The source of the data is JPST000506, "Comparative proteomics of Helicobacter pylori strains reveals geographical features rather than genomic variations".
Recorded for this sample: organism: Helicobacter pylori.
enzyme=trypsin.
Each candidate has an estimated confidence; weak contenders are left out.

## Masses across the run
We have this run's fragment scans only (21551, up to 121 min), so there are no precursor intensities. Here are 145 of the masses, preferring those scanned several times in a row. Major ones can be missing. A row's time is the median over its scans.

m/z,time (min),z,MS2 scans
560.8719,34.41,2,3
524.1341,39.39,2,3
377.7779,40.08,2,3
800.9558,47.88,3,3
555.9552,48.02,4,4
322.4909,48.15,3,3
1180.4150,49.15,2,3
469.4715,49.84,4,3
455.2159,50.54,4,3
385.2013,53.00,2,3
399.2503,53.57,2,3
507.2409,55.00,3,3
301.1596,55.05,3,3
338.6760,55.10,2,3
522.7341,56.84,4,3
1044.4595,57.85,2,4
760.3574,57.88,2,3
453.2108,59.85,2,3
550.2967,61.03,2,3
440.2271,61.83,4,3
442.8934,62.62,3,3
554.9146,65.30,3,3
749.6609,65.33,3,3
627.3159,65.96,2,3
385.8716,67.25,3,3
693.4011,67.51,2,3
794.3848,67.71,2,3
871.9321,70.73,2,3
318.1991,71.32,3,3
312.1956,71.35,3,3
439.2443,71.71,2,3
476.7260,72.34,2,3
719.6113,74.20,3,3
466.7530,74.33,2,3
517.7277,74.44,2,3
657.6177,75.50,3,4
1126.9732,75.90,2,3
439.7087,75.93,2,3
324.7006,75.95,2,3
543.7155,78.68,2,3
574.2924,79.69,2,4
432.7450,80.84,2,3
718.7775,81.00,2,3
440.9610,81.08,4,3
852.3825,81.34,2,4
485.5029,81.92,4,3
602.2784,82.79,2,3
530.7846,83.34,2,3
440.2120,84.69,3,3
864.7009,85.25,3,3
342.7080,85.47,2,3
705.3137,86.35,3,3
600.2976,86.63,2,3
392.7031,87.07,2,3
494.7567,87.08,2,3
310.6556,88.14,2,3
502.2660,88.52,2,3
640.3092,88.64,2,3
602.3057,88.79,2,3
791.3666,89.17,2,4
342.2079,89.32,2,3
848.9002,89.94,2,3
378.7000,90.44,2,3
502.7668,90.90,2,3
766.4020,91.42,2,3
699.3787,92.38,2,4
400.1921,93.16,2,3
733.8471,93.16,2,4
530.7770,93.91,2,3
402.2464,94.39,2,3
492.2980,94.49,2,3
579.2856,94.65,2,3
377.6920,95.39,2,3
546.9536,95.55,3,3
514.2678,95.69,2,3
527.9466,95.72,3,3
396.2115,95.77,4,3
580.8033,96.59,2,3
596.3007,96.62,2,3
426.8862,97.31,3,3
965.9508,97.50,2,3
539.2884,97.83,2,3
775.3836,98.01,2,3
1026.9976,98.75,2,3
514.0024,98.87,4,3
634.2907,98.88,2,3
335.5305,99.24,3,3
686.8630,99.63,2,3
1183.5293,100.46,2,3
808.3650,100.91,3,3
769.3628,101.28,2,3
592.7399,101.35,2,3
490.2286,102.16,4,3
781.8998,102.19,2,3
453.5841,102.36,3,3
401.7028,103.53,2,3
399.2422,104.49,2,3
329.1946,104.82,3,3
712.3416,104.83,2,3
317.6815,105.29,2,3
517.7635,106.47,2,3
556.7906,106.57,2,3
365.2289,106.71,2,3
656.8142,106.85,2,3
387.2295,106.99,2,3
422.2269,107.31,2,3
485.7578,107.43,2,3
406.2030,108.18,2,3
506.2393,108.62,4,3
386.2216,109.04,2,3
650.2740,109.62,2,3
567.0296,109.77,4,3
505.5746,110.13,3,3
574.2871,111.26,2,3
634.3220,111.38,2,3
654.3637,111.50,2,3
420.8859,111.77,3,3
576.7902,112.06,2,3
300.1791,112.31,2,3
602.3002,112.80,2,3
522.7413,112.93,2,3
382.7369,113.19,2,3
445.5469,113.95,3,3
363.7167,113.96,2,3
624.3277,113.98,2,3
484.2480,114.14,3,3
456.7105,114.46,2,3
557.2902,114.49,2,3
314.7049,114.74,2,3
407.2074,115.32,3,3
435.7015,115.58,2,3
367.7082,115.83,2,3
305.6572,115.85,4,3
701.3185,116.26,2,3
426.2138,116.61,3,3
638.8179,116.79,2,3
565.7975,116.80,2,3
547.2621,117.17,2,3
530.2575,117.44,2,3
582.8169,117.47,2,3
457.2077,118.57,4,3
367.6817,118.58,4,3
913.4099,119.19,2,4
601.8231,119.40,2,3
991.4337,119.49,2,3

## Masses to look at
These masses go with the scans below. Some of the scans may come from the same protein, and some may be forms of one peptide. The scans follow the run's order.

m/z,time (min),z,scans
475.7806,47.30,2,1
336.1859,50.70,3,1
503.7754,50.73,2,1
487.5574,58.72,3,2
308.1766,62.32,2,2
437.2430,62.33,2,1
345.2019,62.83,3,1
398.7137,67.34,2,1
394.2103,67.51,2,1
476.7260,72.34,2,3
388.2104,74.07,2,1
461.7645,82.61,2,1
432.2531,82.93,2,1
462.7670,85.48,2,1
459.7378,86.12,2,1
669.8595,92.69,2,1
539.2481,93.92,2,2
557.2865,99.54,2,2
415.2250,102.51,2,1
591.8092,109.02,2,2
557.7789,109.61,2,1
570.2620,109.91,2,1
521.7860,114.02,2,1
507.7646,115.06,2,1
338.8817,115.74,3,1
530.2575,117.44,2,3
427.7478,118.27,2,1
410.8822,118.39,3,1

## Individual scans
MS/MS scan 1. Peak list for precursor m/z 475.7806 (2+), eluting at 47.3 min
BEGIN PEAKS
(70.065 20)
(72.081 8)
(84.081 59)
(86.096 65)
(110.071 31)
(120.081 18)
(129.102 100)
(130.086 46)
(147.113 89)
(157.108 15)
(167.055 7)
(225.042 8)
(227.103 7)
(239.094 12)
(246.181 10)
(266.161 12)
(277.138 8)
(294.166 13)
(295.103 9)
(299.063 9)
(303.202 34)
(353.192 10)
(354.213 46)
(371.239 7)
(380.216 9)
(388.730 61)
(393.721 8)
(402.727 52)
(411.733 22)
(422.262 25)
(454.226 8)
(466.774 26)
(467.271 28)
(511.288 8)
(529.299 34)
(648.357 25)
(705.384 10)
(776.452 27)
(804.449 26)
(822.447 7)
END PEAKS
Marked peaks: 147.113 = y1 +K, 246.181 = y2 +V, 303.202 = y3 +G, 529.299 = y5 +PE, 294.166 = b2 +RH, 422.262 = b3 +K, 648.357 = b5 +PE, 705.384 = b6 +G, 353.192 = b6++, 804.449 = b7 +V, 402.727 = b7++, 129.102 = y1-H2O, 130.086 = y1-NH3, 511.288 = y5-H2O, 277.138 = b2-NH3, 393.721 = b7-H2O++, 776.452 = a7, 466.774 = precursor-H2O++, 467.271 = precursor-NH3++, 227.103 = internal PE, 266.161 = internal HK, 70.065 = immonium P, 72.081 = immonium V, 84.081 = immonium K-NH3, 110.071 = immonium H
Sequence: RHKPEGVK
Probability: 99%
From: Outer membrane protein assembly factor BamD (bamD, O25930)

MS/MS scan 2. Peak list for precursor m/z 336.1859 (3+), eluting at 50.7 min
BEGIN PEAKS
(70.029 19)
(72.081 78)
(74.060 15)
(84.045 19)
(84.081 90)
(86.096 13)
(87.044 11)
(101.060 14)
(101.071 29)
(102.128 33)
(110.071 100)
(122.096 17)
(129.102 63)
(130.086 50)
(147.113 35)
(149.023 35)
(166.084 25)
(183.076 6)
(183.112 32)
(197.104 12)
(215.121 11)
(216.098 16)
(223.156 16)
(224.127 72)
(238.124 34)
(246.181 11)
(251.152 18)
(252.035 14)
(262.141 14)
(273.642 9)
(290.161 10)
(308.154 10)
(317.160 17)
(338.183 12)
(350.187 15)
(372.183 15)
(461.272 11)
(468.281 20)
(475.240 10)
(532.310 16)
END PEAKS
Marked peaks: 147.113 = y1 +K, 74.060 = y1++, 246.181 = y2 +V, 461.272 = y4 +SQ, 532.310 = y5 +A, 251.152 = b2 +HI, 338.183 = b3 +S, 475.240 = b4 +H, 238.124 = b4++, 273.642 = b5++ +A, 317.160 = b6++ +S, 129.102 = y1-H2O, 130.086 = y1-NH3, 308.154 = b6-H2O++, 372.183 = b7-H2O++, 223.156 = a2, 216.098 = internal SQ, 72.081 = immonium V, 84.045 = immonium Q-NH3, 84.081 = immonium K-NH3, 86.096 = immonium L/I, 101.071 = immonium Q, 110.071 = immonium H
Sequence: HISHASQVK
Probability: 99%
From: Acetone carboxylase subunit alpha (B0X69_01210, A0A0B2EK84)

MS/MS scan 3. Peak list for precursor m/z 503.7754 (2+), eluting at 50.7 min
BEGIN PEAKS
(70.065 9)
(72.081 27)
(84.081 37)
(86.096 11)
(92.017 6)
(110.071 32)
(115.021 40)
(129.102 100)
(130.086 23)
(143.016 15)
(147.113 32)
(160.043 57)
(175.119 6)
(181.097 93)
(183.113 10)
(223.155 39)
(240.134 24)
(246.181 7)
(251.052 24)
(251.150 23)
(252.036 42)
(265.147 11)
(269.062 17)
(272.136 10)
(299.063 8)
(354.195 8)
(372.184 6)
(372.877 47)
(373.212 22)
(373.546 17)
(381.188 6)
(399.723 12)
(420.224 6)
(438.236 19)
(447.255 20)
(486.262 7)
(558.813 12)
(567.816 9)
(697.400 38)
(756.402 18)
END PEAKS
The same neutral mass as scan 2, in a different charge state and at about the same time. Shared peaks include that scan's b2, y1 and y2.
Marked peaks: 147.113 = y1 +K, 246.181 = y2 +V, 756.402 = y7, 251.150 = b2 +HI, 381.188 = b7++, 129.102 = y1-H2O, 130.086 = y1-NH3, 372.184 = b7-H2O++, 223.155 = a2, 72.081 = immonium V, 84.081 = immonium K-NH3, 86.096 = immonium L/I, 110.071 = immonium H
Sequence: HISHASQVK
Probability: 90%
From: Acetone carboxylase subunit alpha (B0X69_01210, A0A0B2EK84)

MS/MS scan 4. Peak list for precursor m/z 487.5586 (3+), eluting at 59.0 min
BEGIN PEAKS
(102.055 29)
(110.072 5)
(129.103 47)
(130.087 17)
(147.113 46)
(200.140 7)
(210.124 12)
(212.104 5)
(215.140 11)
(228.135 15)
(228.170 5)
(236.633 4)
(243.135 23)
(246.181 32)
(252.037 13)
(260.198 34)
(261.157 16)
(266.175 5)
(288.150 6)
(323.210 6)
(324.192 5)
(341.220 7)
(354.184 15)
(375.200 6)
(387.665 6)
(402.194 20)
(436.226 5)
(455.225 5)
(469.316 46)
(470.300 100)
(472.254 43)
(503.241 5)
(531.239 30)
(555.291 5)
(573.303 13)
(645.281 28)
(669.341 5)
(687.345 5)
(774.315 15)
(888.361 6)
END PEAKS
Marked peaks: 147.113 = y1 +K, 261.157 = y2 +N, 375.200 = y3 +N, 472.254 = y4 +P, 236.633 = y4++, 573.303 = y5 +T, 687.345 = y6 +N, 288.150 = b2 +RM, 402.194 = b3 +N, 531.239 = b4 +E, 645.281 = b5 +N, 387.665 = b6++ +E, 888.361 = b7 +N, 129.103 = y1-H2O, 130.087 = y1-NH3, 455.225 = y4-NH3, 555.291 = y5-H2O, 669.341 = y6-H2O, 503.241 = a4, 102.055 = immonium E
Sequence: RMNENENTPNNK
Probability: 99%
From: DUF1523 domain-containing protein (C2842_00165, A0AAN1JZJ0)

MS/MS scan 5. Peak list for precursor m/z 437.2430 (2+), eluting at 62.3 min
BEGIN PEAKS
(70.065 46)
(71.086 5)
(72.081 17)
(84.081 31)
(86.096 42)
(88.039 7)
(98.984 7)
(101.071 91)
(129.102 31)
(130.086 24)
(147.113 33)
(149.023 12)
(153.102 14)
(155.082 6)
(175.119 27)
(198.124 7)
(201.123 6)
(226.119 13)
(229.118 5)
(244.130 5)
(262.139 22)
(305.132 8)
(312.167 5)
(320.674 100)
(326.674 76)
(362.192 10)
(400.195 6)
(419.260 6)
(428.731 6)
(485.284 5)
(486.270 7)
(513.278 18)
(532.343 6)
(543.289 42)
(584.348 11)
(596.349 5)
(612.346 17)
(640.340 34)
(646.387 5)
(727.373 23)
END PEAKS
Marked peaks: 147.113 = y1 +K, 262.139 = y2 +D, 400.195 = b3 +NRE, 513.278 = b4 +I, 612.346 = b5 +V, 727.373 = b6 +D, 129.102 = y1-H2O, 130.086 = y1-NH3, 244.130 = y2-H2O, 485.284 = a4, 584.348 = a5, 428.731 = precursor-NH3++, 72.081 = immonium V, 84.081 = immonium K-NH3, 86.096 = immonium L/I, 88.039 = immonium D
Sequence: NREIVDK
Probability: 70%
From: a variant or close relative of DNA 3'-5' helicase (RGC63_04190, A0AAW9KJR3), if the peptide is right

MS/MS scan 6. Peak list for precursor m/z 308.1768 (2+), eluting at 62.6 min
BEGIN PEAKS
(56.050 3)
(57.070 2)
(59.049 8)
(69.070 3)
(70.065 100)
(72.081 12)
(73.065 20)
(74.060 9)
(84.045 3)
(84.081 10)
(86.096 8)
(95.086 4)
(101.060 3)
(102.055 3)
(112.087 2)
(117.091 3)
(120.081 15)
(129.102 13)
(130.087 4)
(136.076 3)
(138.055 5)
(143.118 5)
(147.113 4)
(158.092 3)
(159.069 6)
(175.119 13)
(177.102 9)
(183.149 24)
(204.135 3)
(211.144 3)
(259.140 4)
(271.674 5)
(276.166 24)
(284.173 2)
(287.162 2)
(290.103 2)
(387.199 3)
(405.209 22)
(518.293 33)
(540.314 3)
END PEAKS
Marked peaks: no assignments
Sequence: no peptide assigned

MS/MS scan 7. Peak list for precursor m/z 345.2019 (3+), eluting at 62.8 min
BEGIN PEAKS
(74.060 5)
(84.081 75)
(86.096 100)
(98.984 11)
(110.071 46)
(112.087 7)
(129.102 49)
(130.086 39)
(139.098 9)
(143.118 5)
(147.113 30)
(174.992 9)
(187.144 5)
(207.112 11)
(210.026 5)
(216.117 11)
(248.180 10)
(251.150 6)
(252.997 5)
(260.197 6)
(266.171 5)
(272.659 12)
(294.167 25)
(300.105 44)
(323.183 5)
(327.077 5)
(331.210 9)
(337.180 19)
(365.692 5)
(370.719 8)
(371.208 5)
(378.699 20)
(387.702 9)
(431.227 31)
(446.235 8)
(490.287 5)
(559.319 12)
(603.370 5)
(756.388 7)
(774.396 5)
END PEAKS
Marked peaks: 147.113 = y1 +K, 74.060 = y1++, 260.197 = y2 +I, 490.287 = y4 +ET, 603.370 = y5 +L, 370.719 = y6++ +H, 294.167 = b2 +RH, 431.227 = b3 +H, 216.117 = b3++, 272.659 = b4++ +L, 337.180 = b5++ +E, 774.396 = b6 +T, 387.702 = b6++, 129.102 = y1-H2O, 130.086 = y1-NH3, 207.112 = b3-H2O++, 756.388 = b6-H2O, 378.699 = b6-H2O++, 266.171 = a2, 251.150 = internal HL, 84.081 = immonium K-NH3, 86.096 = immonium L/I, 110.071 = immonium H, 112.087 = immonium R-NH3
Sequence: RHHLETIK
Probability: 99%
From: Valine--tRNA ligase (valS, P56000)

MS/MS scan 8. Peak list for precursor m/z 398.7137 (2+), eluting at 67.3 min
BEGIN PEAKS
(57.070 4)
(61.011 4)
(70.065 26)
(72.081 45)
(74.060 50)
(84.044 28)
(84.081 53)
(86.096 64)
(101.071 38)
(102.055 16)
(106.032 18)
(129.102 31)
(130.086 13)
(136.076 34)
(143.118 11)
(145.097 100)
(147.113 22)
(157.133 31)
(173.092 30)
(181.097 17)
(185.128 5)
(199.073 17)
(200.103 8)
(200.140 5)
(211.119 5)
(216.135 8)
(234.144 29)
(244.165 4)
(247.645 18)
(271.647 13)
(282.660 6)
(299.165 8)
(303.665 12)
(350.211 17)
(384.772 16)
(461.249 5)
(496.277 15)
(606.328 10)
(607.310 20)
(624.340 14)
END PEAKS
Marked peaks: 147.113 = y1 +K, 234.144 = y2 +S, 496.277 = y4 +VY, 624.340 = y5 +Q, 173.092 = b2 +TA, 129.102 = y1-H2O, 130.086 = y1-NH3, 216.135 = y2-H2O, 606.328 = y5-H2O, 607.310 = y5-NH3, 303.665 = y5-H2O++, 74.060 = a1, 145.097 = a2, 200.103 = internal AQ, 72.081 = immonium V, 84.044 = immonium Q-NH3, 84.081 = immonium K-NH3, 101.071 = immonium Q, 136.076 = immonium Y
Sequence: TAQVYSK
Probability: 95%
From: Polyprenyl synthetase family protein (F7218_00695, A0A7K1NYJ3)

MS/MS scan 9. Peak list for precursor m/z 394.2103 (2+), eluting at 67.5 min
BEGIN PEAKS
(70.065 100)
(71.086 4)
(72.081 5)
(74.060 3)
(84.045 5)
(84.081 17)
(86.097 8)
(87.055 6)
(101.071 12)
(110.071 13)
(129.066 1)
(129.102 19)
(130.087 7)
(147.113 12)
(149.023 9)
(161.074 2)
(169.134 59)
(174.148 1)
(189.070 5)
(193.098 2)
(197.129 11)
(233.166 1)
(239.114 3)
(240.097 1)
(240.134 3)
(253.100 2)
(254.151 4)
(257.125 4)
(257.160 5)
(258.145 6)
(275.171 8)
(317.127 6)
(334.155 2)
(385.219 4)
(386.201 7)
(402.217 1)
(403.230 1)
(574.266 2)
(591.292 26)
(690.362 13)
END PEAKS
Marked peaks: 147.113 = y1 +K, 275.171 = y2 +Q, 403.230 = y3 +Q, 591.292 = y5 +GM, 690.362 = y6 +V, 197.129 = b2 +PV, 254.151 = b3 +G, 129.102 = y1-H2O, 130.087 = y1-NH3, 257.160 = y2-H2O, 258.145 = y2-NH3, 385.219 = y3-H2O, 386.201 = y3-NH3, 574.266 = y5-NH3, 169.134 = a2, 161.074 = internal GM-CO, 189.070 = internal GM, 257.125 = internal QQ, 317.127 = internal GMQ, 70.065 = immonium P, 72.081 = immonium V, 84.045 = immonium Q-NH3, 84.081 = immonium K-NH3, 101.071 = immonium Q
Sequence: PVGMQQK
Probability: 99%
From: GDP-L-fucose synthase (fcl, A0AB36KGJ4)

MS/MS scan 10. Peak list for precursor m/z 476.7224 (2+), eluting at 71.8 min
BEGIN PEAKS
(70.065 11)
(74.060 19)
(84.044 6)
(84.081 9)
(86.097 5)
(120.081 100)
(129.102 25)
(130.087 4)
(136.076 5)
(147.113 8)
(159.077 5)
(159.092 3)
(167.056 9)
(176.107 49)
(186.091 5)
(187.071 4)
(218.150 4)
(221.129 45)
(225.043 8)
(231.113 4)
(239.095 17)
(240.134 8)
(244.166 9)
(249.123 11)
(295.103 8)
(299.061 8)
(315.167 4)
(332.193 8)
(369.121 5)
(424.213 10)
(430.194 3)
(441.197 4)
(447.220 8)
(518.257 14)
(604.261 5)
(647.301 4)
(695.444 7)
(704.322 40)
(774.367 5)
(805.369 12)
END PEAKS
Marked peaks: 147.113 = y1 +K, 218.150 = y2 +A, 332.193 = y3 +N, 447.220 = y4 +D, 518.257 = y5 +A, 647.301 = y6 +E, 704.322 = y7 +G, 805.369 = y8 +T, 249.123 = b2 +FT, 129.102 = y1-H2O, 130.087 = y1-NH3, 315.167 = y3-NH3, 430.194 = y4-NH3, 231.113 = b2-H2O, 221.129 = a2, 159.077 = internal TG, 187.071 = internal GE, 74.060 = immonium T, 84.044 = immonium E-H2O, 84.081 = immonium K-NH3, 120.081 = immonium F
Sequence: FTGEADNAK
Probability: 99%
From: Acriflavin resistance protein (B0X41_04870, A0AB36KC38)

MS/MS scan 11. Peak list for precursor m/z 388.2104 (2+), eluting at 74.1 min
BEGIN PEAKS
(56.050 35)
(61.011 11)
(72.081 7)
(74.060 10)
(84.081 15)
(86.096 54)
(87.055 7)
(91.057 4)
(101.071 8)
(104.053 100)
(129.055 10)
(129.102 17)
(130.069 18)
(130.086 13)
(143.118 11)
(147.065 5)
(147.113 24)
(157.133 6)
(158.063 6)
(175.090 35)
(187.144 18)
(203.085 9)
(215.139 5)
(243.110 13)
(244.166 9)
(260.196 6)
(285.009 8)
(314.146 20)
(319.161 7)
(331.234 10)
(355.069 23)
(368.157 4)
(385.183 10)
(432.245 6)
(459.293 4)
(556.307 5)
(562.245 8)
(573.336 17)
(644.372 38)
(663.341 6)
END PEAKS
Marked peaks: 147.113 = y1 +K, 260.196 = y2 +L, 331.234 = y3 +A, 459.293 = y4 +Q, 573.336 = y5 +N, 644.372 = y6 +A, 203.085 = b2 +MA, 129.102 = y1-H2O, 130.086 = y1-NH3, 556.307 = y5-NH3, 175.090 = a2, 243.110 = internal NQ, 314.146 = internal ANQ, 385.183 = internal ANQA, 84.081 = immonium K-NH3, 86.096 = immonium L/I, 87.055 = immonium N, 101.071 = immonium Q, 104.053 = immonium M
Sequence: MANQALK
Probability: 99%
From: Beta-lactamase (ECC12_02870, A0A438PVZ0)

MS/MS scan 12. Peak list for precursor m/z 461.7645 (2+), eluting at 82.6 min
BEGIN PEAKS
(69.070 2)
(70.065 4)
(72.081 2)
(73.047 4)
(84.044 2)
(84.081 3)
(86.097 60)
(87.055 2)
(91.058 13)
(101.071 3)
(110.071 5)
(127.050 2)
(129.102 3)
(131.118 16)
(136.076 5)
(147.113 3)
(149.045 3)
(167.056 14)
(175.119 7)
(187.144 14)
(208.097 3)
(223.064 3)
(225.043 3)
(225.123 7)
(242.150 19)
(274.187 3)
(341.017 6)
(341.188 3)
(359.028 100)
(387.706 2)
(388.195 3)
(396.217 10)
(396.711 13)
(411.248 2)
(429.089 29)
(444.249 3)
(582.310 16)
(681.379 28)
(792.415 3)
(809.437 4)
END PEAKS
Marked peaks: 175.119 = y1 +R, 274.187 = y2 +V, 411.248 = y3 +H, 582.310 = y5 +GN, 681.379 = y6 +V, 809.437 = y7 +Q, 242.150 = b2 +IQ, 792.415 = y7-NH3, 396.711 = y7-NH3++, 225.123 = b2-NH3, 72.081 = immonium V, 84.044 = immonium Q-NH3, 86.097 = immonium L/I, 87.055 = immonium N, 101.071 = immonium Q, 110.071 = immonium H
Sequence: IQVGNHVR
Probability: 99%
From: Acriflavin resistance protein (B0X41_04870, A0AB36KC38)

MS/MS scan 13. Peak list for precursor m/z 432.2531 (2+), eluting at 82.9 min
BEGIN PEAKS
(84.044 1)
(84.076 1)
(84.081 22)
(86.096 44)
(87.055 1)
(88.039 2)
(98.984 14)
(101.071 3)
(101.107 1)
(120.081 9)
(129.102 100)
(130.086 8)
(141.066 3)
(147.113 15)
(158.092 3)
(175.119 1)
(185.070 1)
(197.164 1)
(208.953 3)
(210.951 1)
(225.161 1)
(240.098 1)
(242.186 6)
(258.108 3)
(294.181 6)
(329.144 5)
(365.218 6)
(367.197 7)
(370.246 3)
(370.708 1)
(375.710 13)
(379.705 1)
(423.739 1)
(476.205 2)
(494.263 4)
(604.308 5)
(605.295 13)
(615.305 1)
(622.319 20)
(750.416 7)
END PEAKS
Marked peaks: 147.113 = y1 +K, 294.181 = y2 +F, 365.218 = y3 +A, 494.263 = y4 +E, 622.319 = y5 +Q, 750.416 = y6 +K, 375.710 = y6++, 242.186 = b2 +LK, 370.246 = b3 +Q, 129.102 = y1-H2O, 130.086 = y1-NH3, 604.308 = y5-H2O, 605.295 = y5-NH3, 367.197 = y6-NH3++, 225.161 = b2-NH3, 423.739 = precursor-NH3++, 240.098 = internal QE-H2O, 258.108 = internal QE, 329.144 = internal QEA, 84.044 = immonium E-H2O, 84.081 = immonium K-NH3, 86.096 = immonium L/I, 101.071 = immonium Q, 101.107 = immonium K, 120.081 = immonium F
Sequence: LKQEAFK
Probability: 99%
From: a variant or close relative of Valine--tRNA ligase (valS, P56000)

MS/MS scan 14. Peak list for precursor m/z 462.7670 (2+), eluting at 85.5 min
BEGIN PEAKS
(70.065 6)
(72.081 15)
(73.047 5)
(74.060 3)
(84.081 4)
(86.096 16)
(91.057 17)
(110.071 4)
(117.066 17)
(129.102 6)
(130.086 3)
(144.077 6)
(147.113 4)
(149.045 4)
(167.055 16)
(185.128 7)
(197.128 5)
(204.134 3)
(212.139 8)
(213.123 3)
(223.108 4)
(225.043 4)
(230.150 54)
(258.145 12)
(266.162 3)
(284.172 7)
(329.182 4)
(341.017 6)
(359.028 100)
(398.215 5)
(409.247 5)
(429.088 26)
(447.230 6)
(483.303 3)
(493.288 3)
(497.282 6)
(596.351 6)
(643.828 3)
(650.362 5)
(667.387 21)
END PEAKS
Marked peaks: 147.113 = y1 +K, 284.172 = y2 +H, 398.215 = y3 +N, 497.282 = y4 +V, 596.351 = y5 +V, 667.387 = y6 +A, 258.145 = b2 +(+57.02)-SL, 329.182 = b3 +A, 129.102 = y1-H2O, 130.086 = y1-NH3, 266.162 = y2-H2O, 650.362 = y6-NH3, 117.066 = a1, 230.150 = a2, 185.128 = internal LA, 72.081 = immonium V, 84.081 = immonium K-NH3, 86.096 = immonium L/I, 110.071 = immonium H
Sequence: (+57.02)-SLAVVNHK
Probability: 70%
From: Fumarate hydratase class II (fumC, Q9ZJQ9), if the peptide is right

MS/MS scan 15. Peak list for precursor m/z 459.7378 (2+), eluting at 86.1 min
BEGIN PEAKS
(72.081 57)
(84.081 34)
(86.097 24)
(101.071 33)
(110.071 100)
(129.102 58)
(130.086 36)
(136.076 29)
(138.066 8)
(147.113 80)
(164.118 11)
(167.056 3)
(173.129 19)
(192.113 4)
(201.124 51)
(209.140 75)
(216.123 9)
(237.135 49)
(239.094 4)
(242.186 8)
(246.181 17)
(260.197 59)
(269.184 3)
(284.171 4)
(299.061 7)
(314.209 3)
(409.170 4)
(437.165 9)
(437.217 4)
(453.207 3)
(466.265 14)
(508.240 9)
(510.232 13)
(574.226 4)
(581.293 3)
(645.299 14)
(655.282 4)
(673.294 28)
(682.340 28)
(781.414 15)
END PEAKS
Marked peaks: 147.113 = y1 +K, 246.181 = y2 +V, 466.265 = y4 +GY, 581.293 = y5 +D, 682.340 = y6 +T, 781.414 = y7 +V, 237.135 = b2 +HV, 453.207 = b4 +TD, 510.232 = b5 +G, 673.294 = b6 +Y, 129.102 = y1-H2O, 130.086 = y1-NH3, 655.282 = b6-H2O, 209.140 = a2, 645.299 = a6, 173.129 = internal VT-CO, 201.124 = internal VT, 437.165 = internal TDGY, 72.081 = immonium V, 84.081 = immonium K-NH3, 110.071 = immonium H, 136.076 = immonium Y
Sequence: HVTDGYVK
Probability: 99%
From: DNA 3'-5' helicase (RGC63_04190, A0AAW9KJR3)

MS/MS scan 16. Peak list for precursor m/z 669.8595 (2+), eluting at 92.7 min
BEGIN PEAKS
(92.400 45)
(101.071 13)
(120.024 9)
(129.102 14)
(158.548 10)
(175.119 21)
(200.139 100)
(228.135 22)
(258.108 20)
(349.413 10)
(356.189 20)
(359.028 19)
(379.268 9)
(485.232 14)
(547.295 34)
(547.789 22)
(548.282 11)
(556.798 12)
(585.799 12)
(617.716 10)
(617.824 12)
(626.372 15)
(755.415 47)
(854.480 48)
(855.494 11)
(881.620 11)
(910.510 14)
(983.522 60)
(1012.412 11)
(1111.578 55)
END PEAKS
Marked peaks: 175.119 = y1 +R, 626.372 = y5, 755.415 = y6 +E, 854.480 = y7 +V, 983.522 = y8 +E, 1111.578 = y9 +Q, 228.135 = b2 +NI, 356.189 = b3 +Q, 485.232 = b4 +E, 547.295 = y9-H2O++, 200.139 = a2, 258.108 = internal QE, 101.071 = immonium Q
Sequence: NIQEVEVSHKR
Probability: 99%
From: Phosphoglycerate kinase (pgk, P56154)

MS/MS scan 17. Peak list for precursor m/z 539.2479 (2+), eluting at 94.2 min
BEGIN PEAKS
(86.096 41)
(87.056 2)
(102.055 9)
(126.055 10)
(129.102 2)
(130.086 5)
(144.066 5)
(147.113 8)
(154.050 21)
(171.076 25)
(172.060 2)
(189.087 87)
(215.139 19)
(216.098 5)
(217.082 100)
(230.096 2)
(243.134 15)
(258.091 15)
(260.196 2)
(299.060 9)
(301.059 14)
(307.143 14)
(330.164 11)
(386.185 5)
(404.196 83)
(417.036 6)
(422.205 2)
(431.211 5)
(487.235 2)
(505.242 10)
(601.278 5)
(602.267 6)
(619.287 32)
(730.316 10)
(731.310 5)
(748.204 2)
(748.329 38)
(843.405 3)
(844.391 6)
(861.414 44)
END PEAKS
Marked peaks: 147.113 = y1 +K, 307.143 = y2 +C(+57.02), 404.196 = y3 +P, 505.242 = y4 +T, 619.287 = y5 +N, 748.329 = y6 +E, 861.414 = y7 +L, 431.211 = y7++, 217.082 = b2 +SE, 330.164 = b3 +L, 129.102 = y1-H2O, 130.086 = y1-NH3, 386.185 = y3-H2O, 487.235 = y4-H2O, 601.278 = y5-H2O, 730.316 = y6-H2O, 843.405 = y7-H2O, 844.391 = y7-NH3, 422.205 = y7-H2O++, 189.087 = a2, 215.139 = internal EL-CO, 216.098 = internal NT, 230.096 = internal PC(+57.02)-CO, 243.134 = internal EL, 258.091 = internal PC(+57.02), 86.096 = immonium L/I, 87.056 = immonium N, 102.055 = immonium E
Sequence: SELENTPC(+57.02)K
Probability: 99%
From: Isoleucine--tRNA ligase (ileS, P56456)

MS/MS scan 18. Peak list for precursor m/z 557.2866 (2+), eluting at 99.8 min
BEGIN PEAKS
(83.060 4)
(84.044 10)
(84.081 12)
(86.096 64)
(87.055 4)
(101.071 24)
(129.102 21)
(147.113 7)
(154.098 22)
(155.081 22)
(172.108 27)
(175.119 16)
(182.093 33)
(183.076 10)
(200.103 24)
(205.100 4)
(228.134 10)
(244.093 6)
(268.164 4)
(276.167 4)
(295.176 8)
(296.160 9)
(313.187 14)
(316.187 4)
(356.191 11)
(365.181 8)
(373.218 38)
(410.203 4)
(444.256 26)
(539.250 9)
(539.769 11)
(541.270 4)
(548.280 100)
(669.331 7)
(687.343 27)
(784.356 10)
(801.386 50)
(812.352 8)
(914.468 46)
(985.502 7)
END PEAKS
Marked peaks: 175.119 = y1 +R, 276.167 = y2 +T, 373.218 = y3 +P, 444.256 = y4 +A, 687.343 = y6 +EN, 801.386 = y7 +N, 914.468 = y8 +L, 985.502 = y9 +A, 200.103 = b2 +QA, 313.187 = b3 +L, 356.191 = y3-NH3, 541.270 = y5-NH3, 669.331 = y6-H2O, 784.356 = y7-NH3, 182.093 = b2-H2O, 183.076 = b2-NH3, 295.176 = b3-H2O, 296.160 = b3-NH3, 410.203 = b4-NH3, 539.250 = b5-NH3, 101.071 = a1, 172.108 = a2, 548.280 = precursor-H2O++, 228.134 = internal LN, 244.093 = internal NE, 84.044 = immonium E-H2O, 86.096 = immonium L/I, 87.055 = immonium N
Sequence: QALNENAPTR
Probability: 99%
From: Phosphoglycerate kinase (pgk, P56154)

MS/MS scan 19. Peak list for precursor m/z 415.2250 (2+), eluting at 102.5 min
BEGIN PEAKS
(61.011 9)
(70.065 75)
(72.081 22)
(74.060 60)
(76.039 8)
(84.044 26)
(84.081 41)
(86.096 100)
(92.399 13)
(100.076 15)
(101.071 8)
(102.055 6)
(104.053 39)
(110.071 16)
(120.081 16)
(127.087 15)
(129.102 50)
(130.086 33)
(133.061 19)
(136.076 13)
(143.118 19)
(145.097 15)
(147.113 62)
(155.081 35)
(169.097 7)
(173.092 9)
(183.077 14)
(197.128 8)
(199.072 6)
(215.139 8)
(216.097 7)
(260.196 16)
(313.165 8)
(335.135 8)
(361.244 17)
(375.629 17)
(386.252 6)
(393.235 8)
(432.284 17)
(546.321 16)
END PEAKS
Marked peaks: 147.113 = y1 +K, 260.196 = y2 +I, 361.244 = y3 +T, 432.284 = y4 +A, 546.321 = y5 +N, 183.077 = b2 +(-17.03)-QA, 129.102 = y1-H2O, 130.086 = y1-NH3, 84.044 = a1, 155.081 = a2, 74.060 = immonium T, 84.081 = immonium K-NH3, 86.096 = immonium L/I, 101.071 = immonium Q
Sequence: (-17.03)-QATNATIK
Probability: 99%
From: Outer membrane protein (EGM89_02955, A0AB74KRL0)

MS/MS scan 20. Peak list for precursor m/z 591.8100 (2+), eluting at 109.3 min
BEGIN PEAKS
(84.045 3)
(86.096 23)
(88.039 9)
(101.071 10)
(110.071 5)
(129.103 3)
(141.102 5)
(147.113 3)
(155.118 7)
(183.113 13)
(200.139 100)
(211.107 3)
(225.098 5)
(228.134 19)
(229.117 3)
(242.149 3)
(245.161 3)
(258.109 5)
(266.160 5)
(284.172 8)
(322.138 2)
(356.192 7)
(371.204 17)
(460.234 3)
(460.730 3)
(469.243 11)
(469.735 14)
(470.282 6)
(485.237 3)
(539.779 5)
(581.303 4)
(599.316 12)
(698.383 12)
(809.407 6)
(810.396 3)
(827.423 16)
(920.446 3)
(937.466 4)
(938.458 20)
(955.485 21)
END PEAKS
Against scan 16, this peptide measures about 156.10 Da lighter. Shared peaks include that scan's b2, b3 and b4. Shifted by that mass: scan 16's y6 to 599.316 (y5 here), y7 to 698.383 (y6 here), y8 to 827.423 (y7 here), y9 to 955.485 (y8 here).
Marked peaks: 147.113 = y1 +K, 284.172 = y2 +H, 371.204 = y3 +S, 599.316 = y5 +EV, 698.383 = y6 +V, 827.423 = y7 +E, 955.485 = y8 +Q, 228.134 = b2 +NI, 356.192 = b3 +Q, 485.237 = b4 +E, 129.103 = y1-H2O, 266.160 = y2-H2O, 581.303 = y5-H2O, 810.396 = y7-NH3, 937.466 = y8-H2O, 938.458 = y8-NH3, 469.243 = y8-H2O++, 469.735 = y8-NH3++, 211.107 = b2-NH3, 200.139 = a2, 225.098 = internal SH, 229.117 = internal EV, 242.149 = internal IQ, 258.109 = internal QE, 84.045 = immonium E-H2O, 86.096 = immonium L/I, 101.071 = immonium Q, 110.071 = immonium H
Sequence: NIQEVEVSHK
Probability: 99%
From: Phosphoglycerate kinase (pgk, P56154)

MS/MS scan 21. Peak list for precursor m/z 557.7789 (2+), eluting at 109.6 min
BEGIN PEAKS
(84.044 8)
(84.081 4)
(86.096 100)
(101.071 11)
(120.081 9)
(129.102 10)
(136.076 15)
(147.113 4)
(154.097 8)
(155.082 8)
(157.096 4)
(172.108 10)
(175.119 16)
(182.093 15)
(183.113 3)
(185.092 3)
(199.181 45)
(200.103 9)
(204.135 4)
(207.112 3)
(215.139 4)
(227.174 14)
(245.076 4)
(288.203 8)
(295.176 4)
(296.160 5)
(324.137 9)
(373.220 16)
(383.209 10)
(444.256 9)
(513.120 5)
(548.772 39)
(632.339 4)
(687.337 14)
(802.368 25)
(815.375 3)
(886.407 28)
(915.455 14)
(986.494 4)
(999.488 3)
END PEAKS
Relative to scan 18, the neutral mass is about 0.98 Da heavier. Recurring here: that scan's b2, y1, y3, y4 and y6. Moved by the same mass: scan 18's y7 to 802.368, y8 to 915.455, y9 to 986.494.
Marked peaks: 175.119 = y1 +R, 373.220 = y3 +PT, 444.256 = y4 +A, 687.337 = y6 +EN, 802.368 = y7 +N(+0.98), 915.455 = y8 +L, 986.494 = y9 +A, 200.103 = b2 +QA, 182.093 = b2-H2O, 295.176 = b3-H2O, 296.160 = b3-NH3, 101.071 = a1, 172.108 = a2, 548.772 = precursor-H2O++, 245.076 = internal N(+0.98)E, 84.044 = immonium E-H2O, 86.096 = immonium L/I
Sequence: QALN(+0.98)ENAPTR
Probability: 98%
From: Phosphoglycerate kinase (pgk, P56154)

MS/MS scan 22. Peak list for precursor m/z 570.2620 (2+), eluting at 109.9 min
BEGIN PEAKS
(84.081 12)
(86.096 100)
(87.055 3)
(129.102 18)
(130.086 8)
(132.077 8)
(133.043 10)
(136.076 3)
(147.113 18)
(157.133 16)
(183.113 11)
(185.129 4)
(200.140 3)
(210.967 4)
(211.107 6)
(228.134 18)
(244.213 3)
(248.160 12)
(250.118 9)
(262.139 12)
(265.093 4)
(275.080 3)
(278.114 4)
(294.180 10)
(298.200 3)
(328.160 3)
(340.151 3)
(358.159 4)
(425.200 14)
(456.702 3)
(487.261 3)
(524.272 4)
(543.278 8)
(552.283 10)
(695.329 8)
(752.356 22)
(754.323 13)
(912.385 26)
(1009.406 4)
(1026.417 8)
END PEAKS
Marked peaks: 147.113 = y1 +K, 262.139 = y2 +D, 425.200 = y3 +Y, 524.272 = y4 +V, 695.329 = y6 +GN, 752.356 = y7 +G, 912.385 = y8 +C(+57.02), 456.702 = y8++, 1026.417 = y9 +N, 228.134 = b2 +IN, 129.102 = y1-H2O, 130.086 = y1-NH3, 1009.406 = y9-NH3, 211.107 = b2-NH3, 200.140 = a2, 275.080 = internal NC(+57.02), 328.160 = internal GGNV, 84.081 = immonium K-NH3, 86.096 = immonium L/I, 87.055 = immonium N, 133.043 = immonium C(cam), 136.076 = immonium Y
Sequence: INC(+57.02)GGNVYDK
Probability: 99%
From: DNA 3'-5' helicase (uvrD, A0A7K1NZJ7)

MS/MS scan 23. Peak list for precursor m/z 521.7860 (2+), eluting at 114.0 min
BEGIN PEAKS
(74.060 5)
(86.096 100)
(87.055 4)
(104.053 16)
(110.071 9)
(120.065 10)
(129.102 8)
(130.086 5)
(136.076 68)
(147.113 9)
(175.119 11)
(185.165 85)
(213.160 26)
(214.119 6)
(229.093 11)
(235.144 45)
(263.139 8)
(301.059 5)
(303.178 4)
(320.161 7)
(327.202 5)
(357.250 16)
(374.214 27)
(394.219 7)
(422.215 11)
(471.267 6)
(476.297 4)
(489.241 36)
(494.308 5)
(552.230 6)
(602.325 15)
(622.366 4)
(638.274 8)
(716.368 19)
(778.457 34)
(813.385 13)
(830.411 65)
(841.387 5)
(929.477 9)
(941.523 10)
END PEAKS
Marked peaks: 175.119 = y1 +R, 303.178 = y2 +Q, 374.214 = y3 +A, 489.241 = y4 +D, 602.325 = y5 +I, 716.368 = y6 +N, 830.411 = y7 +N, 929.477 = y8 +V, 213.160 = b2 +IV, 327.202 = b3 +N, 813.385 = y7-NH3, 185.165 = a2, 214.119 = internal VN, 229.093 = internal NN, 86.096 = immonium L/I, 87.055 = immonium N
Sequence: IVNNIDAQR
Probability: 99%
From: Menaquinone biosynthesis decarboxylase (F7218_05905, A0A7K1P194)

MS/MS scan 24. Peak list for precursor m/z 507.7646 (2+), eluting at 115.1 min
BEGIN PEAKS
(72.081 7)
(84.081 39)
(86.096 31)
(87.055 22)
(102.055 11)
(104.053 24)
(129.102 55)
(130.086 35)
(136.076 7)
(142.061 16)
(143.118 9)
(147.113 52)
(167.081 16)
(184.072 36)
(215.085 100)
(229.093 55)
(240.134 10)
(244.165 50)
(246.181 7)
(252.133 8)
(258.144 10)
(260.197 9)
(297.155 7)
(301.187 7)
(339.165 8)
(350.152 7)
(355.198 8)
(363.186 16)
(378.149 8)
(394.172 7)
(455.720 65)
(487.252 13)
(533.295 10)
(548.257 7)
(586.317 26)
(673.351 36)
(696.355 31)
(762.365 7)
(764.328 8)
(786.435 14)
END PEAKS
Marked peaks: 147.113 = y1 +K, 244.165 = y2 +P, 487.252 = y4 +NE, 586.317 = y5 +V, 673.351 = y6 +S, 786.435 = y7 +L, 229.093 = b2 +(+57.02)-GN, 129.102 = y1-H2O, 130.086 = y1-NH3, 355.198 = y3-H2O, 87.055 = a1, 72.081 = immonium V, 84.081 = immonium K-NH3, 86.096 = immonium L/I, 102.055 = immonium E
Sequence: (+57.02)-GNLSVNEPK
Probability: 70%
From: Isoleucine--tRNA ligase (ileS, P56456), if the peptide is right

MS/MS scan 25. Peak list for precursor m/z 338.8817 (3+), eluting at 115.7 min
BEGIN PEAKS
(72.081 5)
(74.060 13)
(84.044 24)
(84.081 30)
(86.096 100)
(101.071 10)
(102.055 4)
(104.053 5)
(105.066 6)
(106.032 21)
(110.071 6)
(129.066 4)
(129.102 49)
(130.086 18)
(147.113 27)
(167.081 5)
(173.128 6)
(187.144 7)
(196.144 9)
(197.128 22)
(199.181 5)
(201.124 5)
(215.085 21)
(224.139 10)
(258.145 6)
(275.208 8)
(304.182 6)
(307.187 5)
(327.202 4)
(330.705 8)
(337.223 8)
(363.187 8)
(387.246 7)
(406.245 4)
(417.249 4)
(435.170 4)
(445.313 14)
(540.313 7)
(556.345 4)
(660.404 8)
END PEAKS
Marked peaks: 147.113 = y1 +K, 74.060 = y1++, 275.208 = y2 +K, 445.313 = y4 +GI, 660.404 = y6 +SQ, 330.705 = y6++, 387.246 = y7++ +L, 129.102 = y1-H2O, 130.086 = y1-NH3, 556.345 = y5-NH3, 224.139 = b2-H2O, 337.223 = b3-H2O, 101.071 = a1, 173.128 = internal LS-CO, 201.124 = internal LS, 84.044 = immonium Q-NH3, 84.081 = immonium K-NH3, 86.096 = immonium L/I
Sequence: QLLSQGIKK
Probability: 99%
From: Valine--tRNA ligase (valS, P56000)

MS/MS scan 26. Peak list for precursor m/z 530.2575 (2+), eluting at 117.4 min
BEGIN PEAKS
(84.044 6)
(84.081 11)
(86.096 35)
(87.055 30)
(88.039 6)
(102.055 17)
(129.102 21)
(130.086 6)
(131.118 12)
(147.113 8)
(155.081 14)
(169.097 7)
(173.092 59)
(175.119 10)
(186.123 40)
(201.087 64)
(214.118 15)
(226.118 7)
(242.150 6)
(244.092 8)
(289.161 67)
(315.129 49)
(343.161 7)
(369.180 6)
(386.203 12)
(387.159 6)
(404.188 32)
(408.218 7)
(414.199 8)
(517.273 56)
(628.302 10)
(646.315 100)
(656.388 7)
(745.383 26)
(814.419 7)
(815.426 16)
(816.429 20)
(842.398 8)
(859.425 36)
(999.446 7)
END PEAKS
Marked peaks: 175.119 = y1 +R, 289.161 = y3 +GG, 404.188 = y4 +D, 517.273 = y5 +I, 646.315 = y6 +E, 745.383 = y7 +V, 859.425 = y8 +N, 201.087 = b2 +AE, 315.129 = b3 +N, 414.199 = b4 +V, 387.159 = y4-NH3, 628.302 = y6-H2O, 842.398 = y8-NH3, 173.092 = a2, 386.203 = a4, 186.123 = internal NV-CO, 214.118 = internal NV, 244.092 = internal EN, 343.161 = internal ENV, 84.044 = immonium E-H2O, 86.096 = immonium L/I, 87.055 = immonium N, 88.039 = immonium D, 102.055 = immonium E
Sequence: AENVEIDGGR
Probability: 99%
From: Acriflavin resistance protein (B0X41_04870, A0AB36KC38)

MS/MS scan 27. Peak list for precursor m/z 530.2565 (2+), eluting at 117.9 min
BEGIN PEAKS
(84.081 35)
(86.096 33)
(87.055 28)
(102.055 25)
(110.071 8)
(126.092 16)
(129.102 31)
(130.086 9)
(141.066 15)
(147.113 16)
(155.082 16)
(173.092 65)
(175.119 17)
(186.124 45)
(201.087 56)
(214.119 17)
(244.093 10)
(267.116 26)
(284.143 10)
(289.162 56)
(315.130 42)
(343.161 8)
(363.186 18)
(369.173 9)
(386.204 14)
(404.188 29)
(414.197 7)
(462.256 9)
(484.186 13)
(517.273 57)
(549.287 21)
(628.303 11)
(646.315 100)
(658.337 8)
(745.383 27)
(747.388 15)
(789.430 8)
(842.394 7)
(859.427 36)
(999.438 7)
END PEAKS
Same precursor as scan 26. Recurring here: that scan's b4, y1, y3, y4, y5, y6, y7 and y8.
Marked peaks: 175.119 = y1 +R, 289.162 = y3 +GG, 404.188 = y4 +D, 517.273 = y5 +I, 646.315 = y6 +E, 745.383 = y7 +V, 859.427 = y8 +N, 201.087 = b2 +AE, 315.130 = b3 +N, 414.197 = b4 +V, 628.303 = y6-H2O, 842.394 = y8-NH3, 173.092 = a2, 386.204 = a4, 186.124 = internal NV-CO, 214.119 = internal NV, 244.093 = internal EN, 343.161 = internal ENV, 86.096 = immonium L/I, 87.055 = immonium N, 102.055 = immonium E
Sequence: AENVEIDGGR
Probability: 99%
From: Acriflavin resistance protein (B0X41_04870, A0AB36KC38)

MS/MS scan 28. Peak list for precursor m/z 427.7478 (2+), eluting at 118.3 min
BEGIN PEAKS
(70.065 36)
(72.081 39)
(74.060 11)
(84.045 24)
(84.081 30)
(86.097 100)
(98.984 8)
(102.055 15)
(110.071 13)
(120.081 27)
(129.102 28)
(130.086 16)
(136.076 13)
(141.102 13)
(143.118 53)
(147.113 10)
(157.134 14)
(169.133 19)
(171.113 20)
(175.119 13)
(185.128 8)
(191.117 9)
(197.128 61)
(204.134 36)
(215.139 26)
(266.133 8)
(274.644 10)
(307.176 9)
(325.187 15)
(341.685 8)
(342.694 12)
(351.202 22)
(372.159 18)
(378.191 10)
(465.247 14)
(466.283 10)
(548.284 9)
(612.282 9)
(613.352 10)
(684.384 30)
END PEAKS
Marked peaks: 175.119 = y1 +R, 466.283 = y3 +YK, 613.352 = y4 +F, 307.176 = y4++, 684.384 = y5 +A, 342.694 = y5++, 171.113 = b2 +AV, 143.118 = a2, 72.081 = immonium V, 84.081 = immonium K-NH3, 120.081 = immonium F, 136.076 = immonium Y
Sequence: AVAFYKR
Probability: 90%
From: Beta-lactamase (ECC12_02870, A0A438PVZ0)

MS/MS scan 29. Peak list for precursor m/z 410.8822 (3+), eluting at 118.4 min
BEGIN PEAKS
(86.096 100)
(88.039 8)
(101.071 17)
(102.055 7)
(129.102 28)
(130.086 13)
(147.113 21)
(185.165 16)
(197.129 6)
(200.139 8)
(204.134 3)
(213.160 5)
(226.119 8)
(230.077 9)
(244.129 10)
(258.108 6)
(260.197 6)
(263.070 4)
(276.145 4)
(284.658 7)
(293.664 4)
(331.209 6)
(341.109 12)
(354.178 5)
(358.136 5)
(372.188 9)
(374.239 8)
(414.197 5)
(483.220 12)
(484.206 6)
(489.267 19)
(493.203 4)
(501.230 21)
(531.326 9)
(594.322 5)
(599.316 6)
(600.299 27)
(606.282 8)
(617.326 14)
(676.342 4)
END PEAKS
Marked peaks: 147.113 = y1 +K, 260.197 = y2 +L, 374.239 = y3 +N, 489.267 = y4 +D, 617.326 = y5 +Q, 244.129 = b2 +DK, 372.188 = b3 +Q, 501.230 = b4 +E, 129.102 = y1-H2O, 130.086 = y1-NH3, 599.316 = y5-H2O, 600.299 = y5-NH3, 226.119 = b2-H2O, 354.178 = b3-H2O, 483.220 = b4-H2O, 484.206 = b4-NH3, 88.039 = a1, 230.077 = internal DN, 258.108 = internal QE, 358.136 = internal QDN, 86.096 = immonium L/I, 101.071 = immonium Q, 102.055 = immonium E
Sequence: DKQEIQDNLK
Probability: 99%
From: a variant or close relative of tRNA uridine 5-carboxymethylaminomethyl modification enzyme MnmG (mnmG, A0A7K1NYV0)

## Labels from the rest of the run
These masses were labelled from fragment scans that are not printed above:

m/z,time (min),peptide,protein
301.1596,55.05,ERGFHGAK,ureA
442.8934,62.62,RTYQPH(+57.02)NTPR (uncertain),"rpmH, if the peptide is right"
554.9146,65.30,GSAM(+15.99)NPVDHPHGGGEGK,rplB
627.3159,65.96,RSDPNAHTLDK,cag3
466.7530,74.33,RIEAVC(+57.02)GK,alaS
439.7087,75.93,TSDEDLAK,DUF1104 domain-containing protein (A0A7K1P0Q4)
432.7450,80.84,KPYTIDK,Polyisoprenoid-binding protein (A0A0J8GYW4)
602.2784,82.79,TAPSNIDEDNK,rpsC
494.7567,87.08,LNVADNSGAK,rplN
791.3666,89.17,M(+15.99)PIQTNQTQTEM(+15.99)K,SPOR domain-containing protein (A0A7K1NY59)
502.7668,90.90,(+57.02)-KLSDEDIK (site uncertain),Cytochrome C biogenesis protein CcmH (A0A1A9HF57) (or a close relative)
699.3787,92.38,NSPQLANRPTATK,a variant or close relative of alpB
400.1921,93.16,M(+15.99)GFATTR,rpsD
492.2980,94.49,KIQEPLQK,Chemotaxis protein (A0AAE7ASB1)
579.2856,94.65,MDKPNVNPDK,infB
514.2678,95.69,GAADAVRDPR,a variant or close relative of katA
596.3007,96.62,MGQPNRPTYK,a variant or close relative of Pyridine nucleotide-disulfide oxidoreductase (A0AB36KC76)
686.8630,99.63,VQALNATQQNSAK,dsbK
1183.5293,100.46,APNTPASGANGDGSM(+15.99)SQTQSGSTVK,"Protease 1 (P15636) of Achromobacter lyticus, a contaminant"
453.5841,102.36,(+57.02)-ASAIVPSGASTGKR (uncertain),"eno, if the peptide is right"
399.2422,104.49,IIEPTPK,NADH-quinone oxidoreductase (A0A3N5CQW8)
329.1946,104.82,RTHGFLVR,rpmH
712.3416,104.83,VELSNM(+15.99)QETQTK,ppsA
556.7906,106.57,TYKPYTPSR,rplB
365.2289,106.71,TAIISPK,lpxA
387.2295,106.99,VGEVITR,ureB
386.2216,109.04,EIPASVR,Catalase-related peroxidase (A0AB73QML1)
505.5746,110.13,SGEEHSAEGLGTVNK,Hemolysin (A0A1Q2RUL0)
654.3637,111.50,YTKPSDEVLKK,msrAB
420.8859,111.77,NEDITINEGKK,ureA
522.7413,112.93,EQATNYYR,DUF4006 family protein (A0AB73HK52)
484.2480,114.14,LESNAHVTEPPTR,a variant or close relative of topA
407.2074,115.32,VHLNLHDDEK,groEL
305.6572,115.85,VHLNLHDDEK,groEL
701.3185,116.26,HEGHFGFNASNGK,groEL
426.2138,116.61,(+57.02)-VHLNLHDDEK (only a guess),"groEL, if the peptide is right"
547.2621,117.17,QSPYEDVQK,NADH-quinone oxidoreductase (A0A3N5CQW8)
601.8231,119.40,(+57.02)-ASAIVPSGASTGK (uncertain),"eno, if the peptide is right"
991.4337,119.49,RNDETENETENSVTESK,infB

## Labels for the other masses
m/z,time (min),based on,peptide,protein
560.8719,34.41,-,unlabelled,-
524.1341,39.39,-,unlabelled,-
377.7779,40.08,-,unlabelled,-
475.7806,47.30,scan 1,RHKPEGVK,bamD
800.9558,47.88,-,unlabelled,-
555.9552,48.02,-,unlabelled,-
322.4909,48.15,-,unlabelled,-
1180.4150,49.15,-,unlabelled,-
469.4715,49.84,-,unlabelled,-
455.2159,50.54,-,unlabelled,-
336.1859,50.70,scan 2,HISHASQVK,Acetone carboxylase subunit alpha (A0A0B2EK84)
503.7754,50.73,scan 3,HISHASQVK,Acetone carboxylase subunit alpha (A0A0B2EK84)
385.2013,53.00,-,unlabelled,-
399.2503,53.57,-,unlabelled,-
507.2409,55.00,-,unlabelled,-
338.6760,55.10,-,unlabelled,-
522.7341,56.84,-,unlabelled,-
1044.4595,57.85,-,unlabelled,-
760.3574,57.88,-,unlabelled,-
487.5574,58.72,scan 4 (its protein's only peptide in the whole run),RMNENENTPNNK,DUF1523 domain-containing protein (A0AAN1JZJ0) (rests on one peptide)
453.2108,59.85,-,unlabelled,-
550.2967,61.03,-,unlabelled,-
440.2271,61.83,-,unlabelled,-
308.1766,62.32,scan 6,unlabelled,-
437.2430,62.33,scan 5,NREIVDK (uncertain),"a variant or close relative of DNA 3'-5' helicase (A0AAW9KJR3), if the peptide is right"
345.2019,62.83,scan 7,RHHLETIK,valS
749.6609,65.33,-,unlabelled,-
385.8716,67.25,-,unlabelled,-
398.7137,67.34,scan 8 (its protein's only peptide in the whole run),TAQVYSK,Polyprenyl synthetase family protein (A0A7K1NYJ3) (rests on one peptide)
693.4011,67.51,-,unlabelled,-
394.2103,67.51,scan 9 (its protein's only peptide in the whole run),PVGMQQK,fcl (rests on one peptide)
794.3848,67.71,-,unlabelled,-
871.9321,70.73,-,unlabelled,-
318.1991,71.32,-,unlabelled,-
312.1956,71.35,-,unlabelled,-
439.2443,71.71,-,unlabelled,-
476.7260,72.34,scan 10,FTGEADNAK,Acriflavin resistance protein (A0AB36KC38)
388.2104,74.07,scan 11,MANQALK,Beta-lactamase (A0A438PVZ0)
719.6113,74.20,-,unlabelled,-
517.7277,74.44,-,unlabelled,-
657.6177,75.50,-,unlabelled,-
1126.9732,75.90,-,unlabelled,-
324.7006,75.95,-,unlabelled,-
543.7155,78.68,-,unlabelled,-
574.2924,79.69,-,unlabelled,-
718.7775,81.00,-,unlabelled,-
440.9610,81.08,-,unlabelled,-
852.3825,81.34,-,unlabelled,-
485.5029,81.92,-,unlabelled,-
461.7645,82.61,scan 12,IQVGNHVR,Acriflavin resistance protein (A0AB36KC38)
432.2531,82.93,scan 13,LKQEAFK,a variant or close relative of valS
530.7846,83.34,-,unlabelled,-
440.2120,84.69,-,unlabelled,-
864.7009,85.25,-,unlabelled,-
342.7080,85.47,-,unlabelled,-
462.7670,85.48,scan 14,(+57.02)-SLAVVNHK (uncertain),"fumC, if the peptide is right"
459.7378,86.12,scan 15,HVTDGYVK,DNA 3'-5' helicase (A0AAW9KJR3)
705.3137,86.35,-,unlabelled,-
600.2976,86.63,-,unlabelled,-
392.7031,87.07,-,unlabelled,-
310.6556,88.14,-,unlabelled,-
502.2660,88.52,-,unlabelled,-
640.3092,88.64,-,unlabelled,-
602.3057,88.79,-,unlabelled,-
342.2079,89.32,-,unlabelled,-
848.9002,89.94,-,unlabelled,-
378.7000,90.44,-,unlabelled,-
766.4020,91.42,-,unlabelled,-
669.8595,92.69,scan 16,NIQEVEVSHKR,pgk
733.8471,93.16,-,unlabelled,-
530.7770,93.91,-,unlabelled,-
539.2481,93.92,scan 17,SELENTPC(+57.02)K,ileS
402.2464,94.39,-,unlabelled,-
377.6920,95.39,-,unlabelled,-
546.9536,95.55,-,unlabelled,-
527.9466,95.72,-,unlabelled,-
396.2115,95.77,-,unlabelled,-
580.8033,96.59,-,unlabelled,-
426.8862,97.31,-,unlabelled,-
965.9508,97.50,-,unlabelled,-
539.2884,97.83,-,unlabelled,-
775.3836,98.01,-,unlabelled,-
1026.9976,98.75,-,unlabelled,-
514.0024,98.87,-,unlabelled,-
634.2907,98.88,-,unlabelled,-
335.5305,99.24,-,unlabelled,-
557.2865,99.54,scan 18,QALNENAPTR,pgk
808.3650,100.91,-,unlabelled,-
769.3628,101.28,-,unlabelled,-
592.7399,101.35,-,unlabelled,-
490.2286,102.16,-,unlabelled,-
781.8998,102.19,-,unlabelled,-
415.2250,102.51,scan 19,(-17.03)-QATNATIK,Outer membrane protein (A0AB74KRL0)
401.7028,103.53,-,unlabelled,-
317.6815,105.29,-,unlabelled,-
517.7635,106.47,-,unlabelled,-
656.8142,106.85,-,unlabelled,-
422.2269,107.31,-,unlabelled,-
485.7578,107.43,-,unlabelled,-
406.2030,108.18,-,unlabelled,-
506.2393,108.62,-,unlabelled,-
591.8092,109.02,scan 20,NIQEVEVSHK,pgk
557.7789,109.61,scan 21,QALN(+0.98)ENAPTR,pgk
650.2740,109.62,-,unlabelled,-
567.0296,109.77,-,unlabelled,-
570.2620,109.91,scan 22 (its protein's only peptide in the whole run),INC(+57.02)GGNVYDK,uvrD (rests on one peptide)
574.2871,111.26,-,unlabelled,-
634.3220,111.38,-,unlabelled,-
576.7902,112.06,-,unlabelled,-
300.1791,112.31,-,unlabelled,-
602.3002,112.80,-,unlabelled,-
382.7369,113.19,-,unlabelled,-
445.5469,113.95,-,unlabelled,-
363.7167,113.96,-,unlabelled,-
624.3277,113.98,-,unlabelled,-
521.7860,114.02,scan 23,IVNNIDAQR,Menaquinone biosynthesis decarboxylase (A0A7K1P194)
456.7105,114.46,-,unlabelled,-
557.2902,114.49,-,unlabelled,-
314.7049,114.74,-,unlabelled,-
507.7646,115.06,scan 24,(+57.02)-GNLSVNEPK (uncertain),"ileS, if the peptide is right"
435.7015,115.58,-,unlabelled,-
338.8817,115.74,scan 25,QLLSQGIKK,valS
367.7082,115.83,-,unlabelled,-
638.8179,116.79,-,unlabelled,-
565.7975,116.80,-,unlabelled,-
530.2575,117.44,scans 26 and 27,AENVEIDGGR,Acriflavin resistance protein (A0AB36KC38)
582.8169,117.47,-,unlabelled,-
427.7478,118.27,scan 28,AVAFYKR,Beta-lactamase (A0A438PVZ0)
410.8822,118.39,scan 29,DKQEIQDNLK,a variant or close relative of mnmG
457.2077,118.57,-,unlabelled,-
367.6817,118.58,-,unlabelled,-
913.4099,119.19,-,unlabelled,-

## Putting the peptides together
- Scans 7, 13 and 25: 3 peptides of Valine--tRNA ligase (valS, P56000) or of its close relatives.
- Scans 10, 12, 26 and 27: 3 peptides of Acriflavin resistance protein (B0X41_04870, A0AB36KC38). These scans cover residues 206-215, 240-247 and 841-849 of its 1028 residues.
- Scans 11 and 28: 2 peptides of Beta-lactamase (ECC12_02870, A0A438PVZ0). These scans cover residues 34-40 and 47-53 of its 306 residues.
- Scans 16, 18, 20 and 21: 3 peptides of Phosphoglycerate kinase (pgk, P56154). These scans cover residues 13-23 and 108-117 of its 402 residues.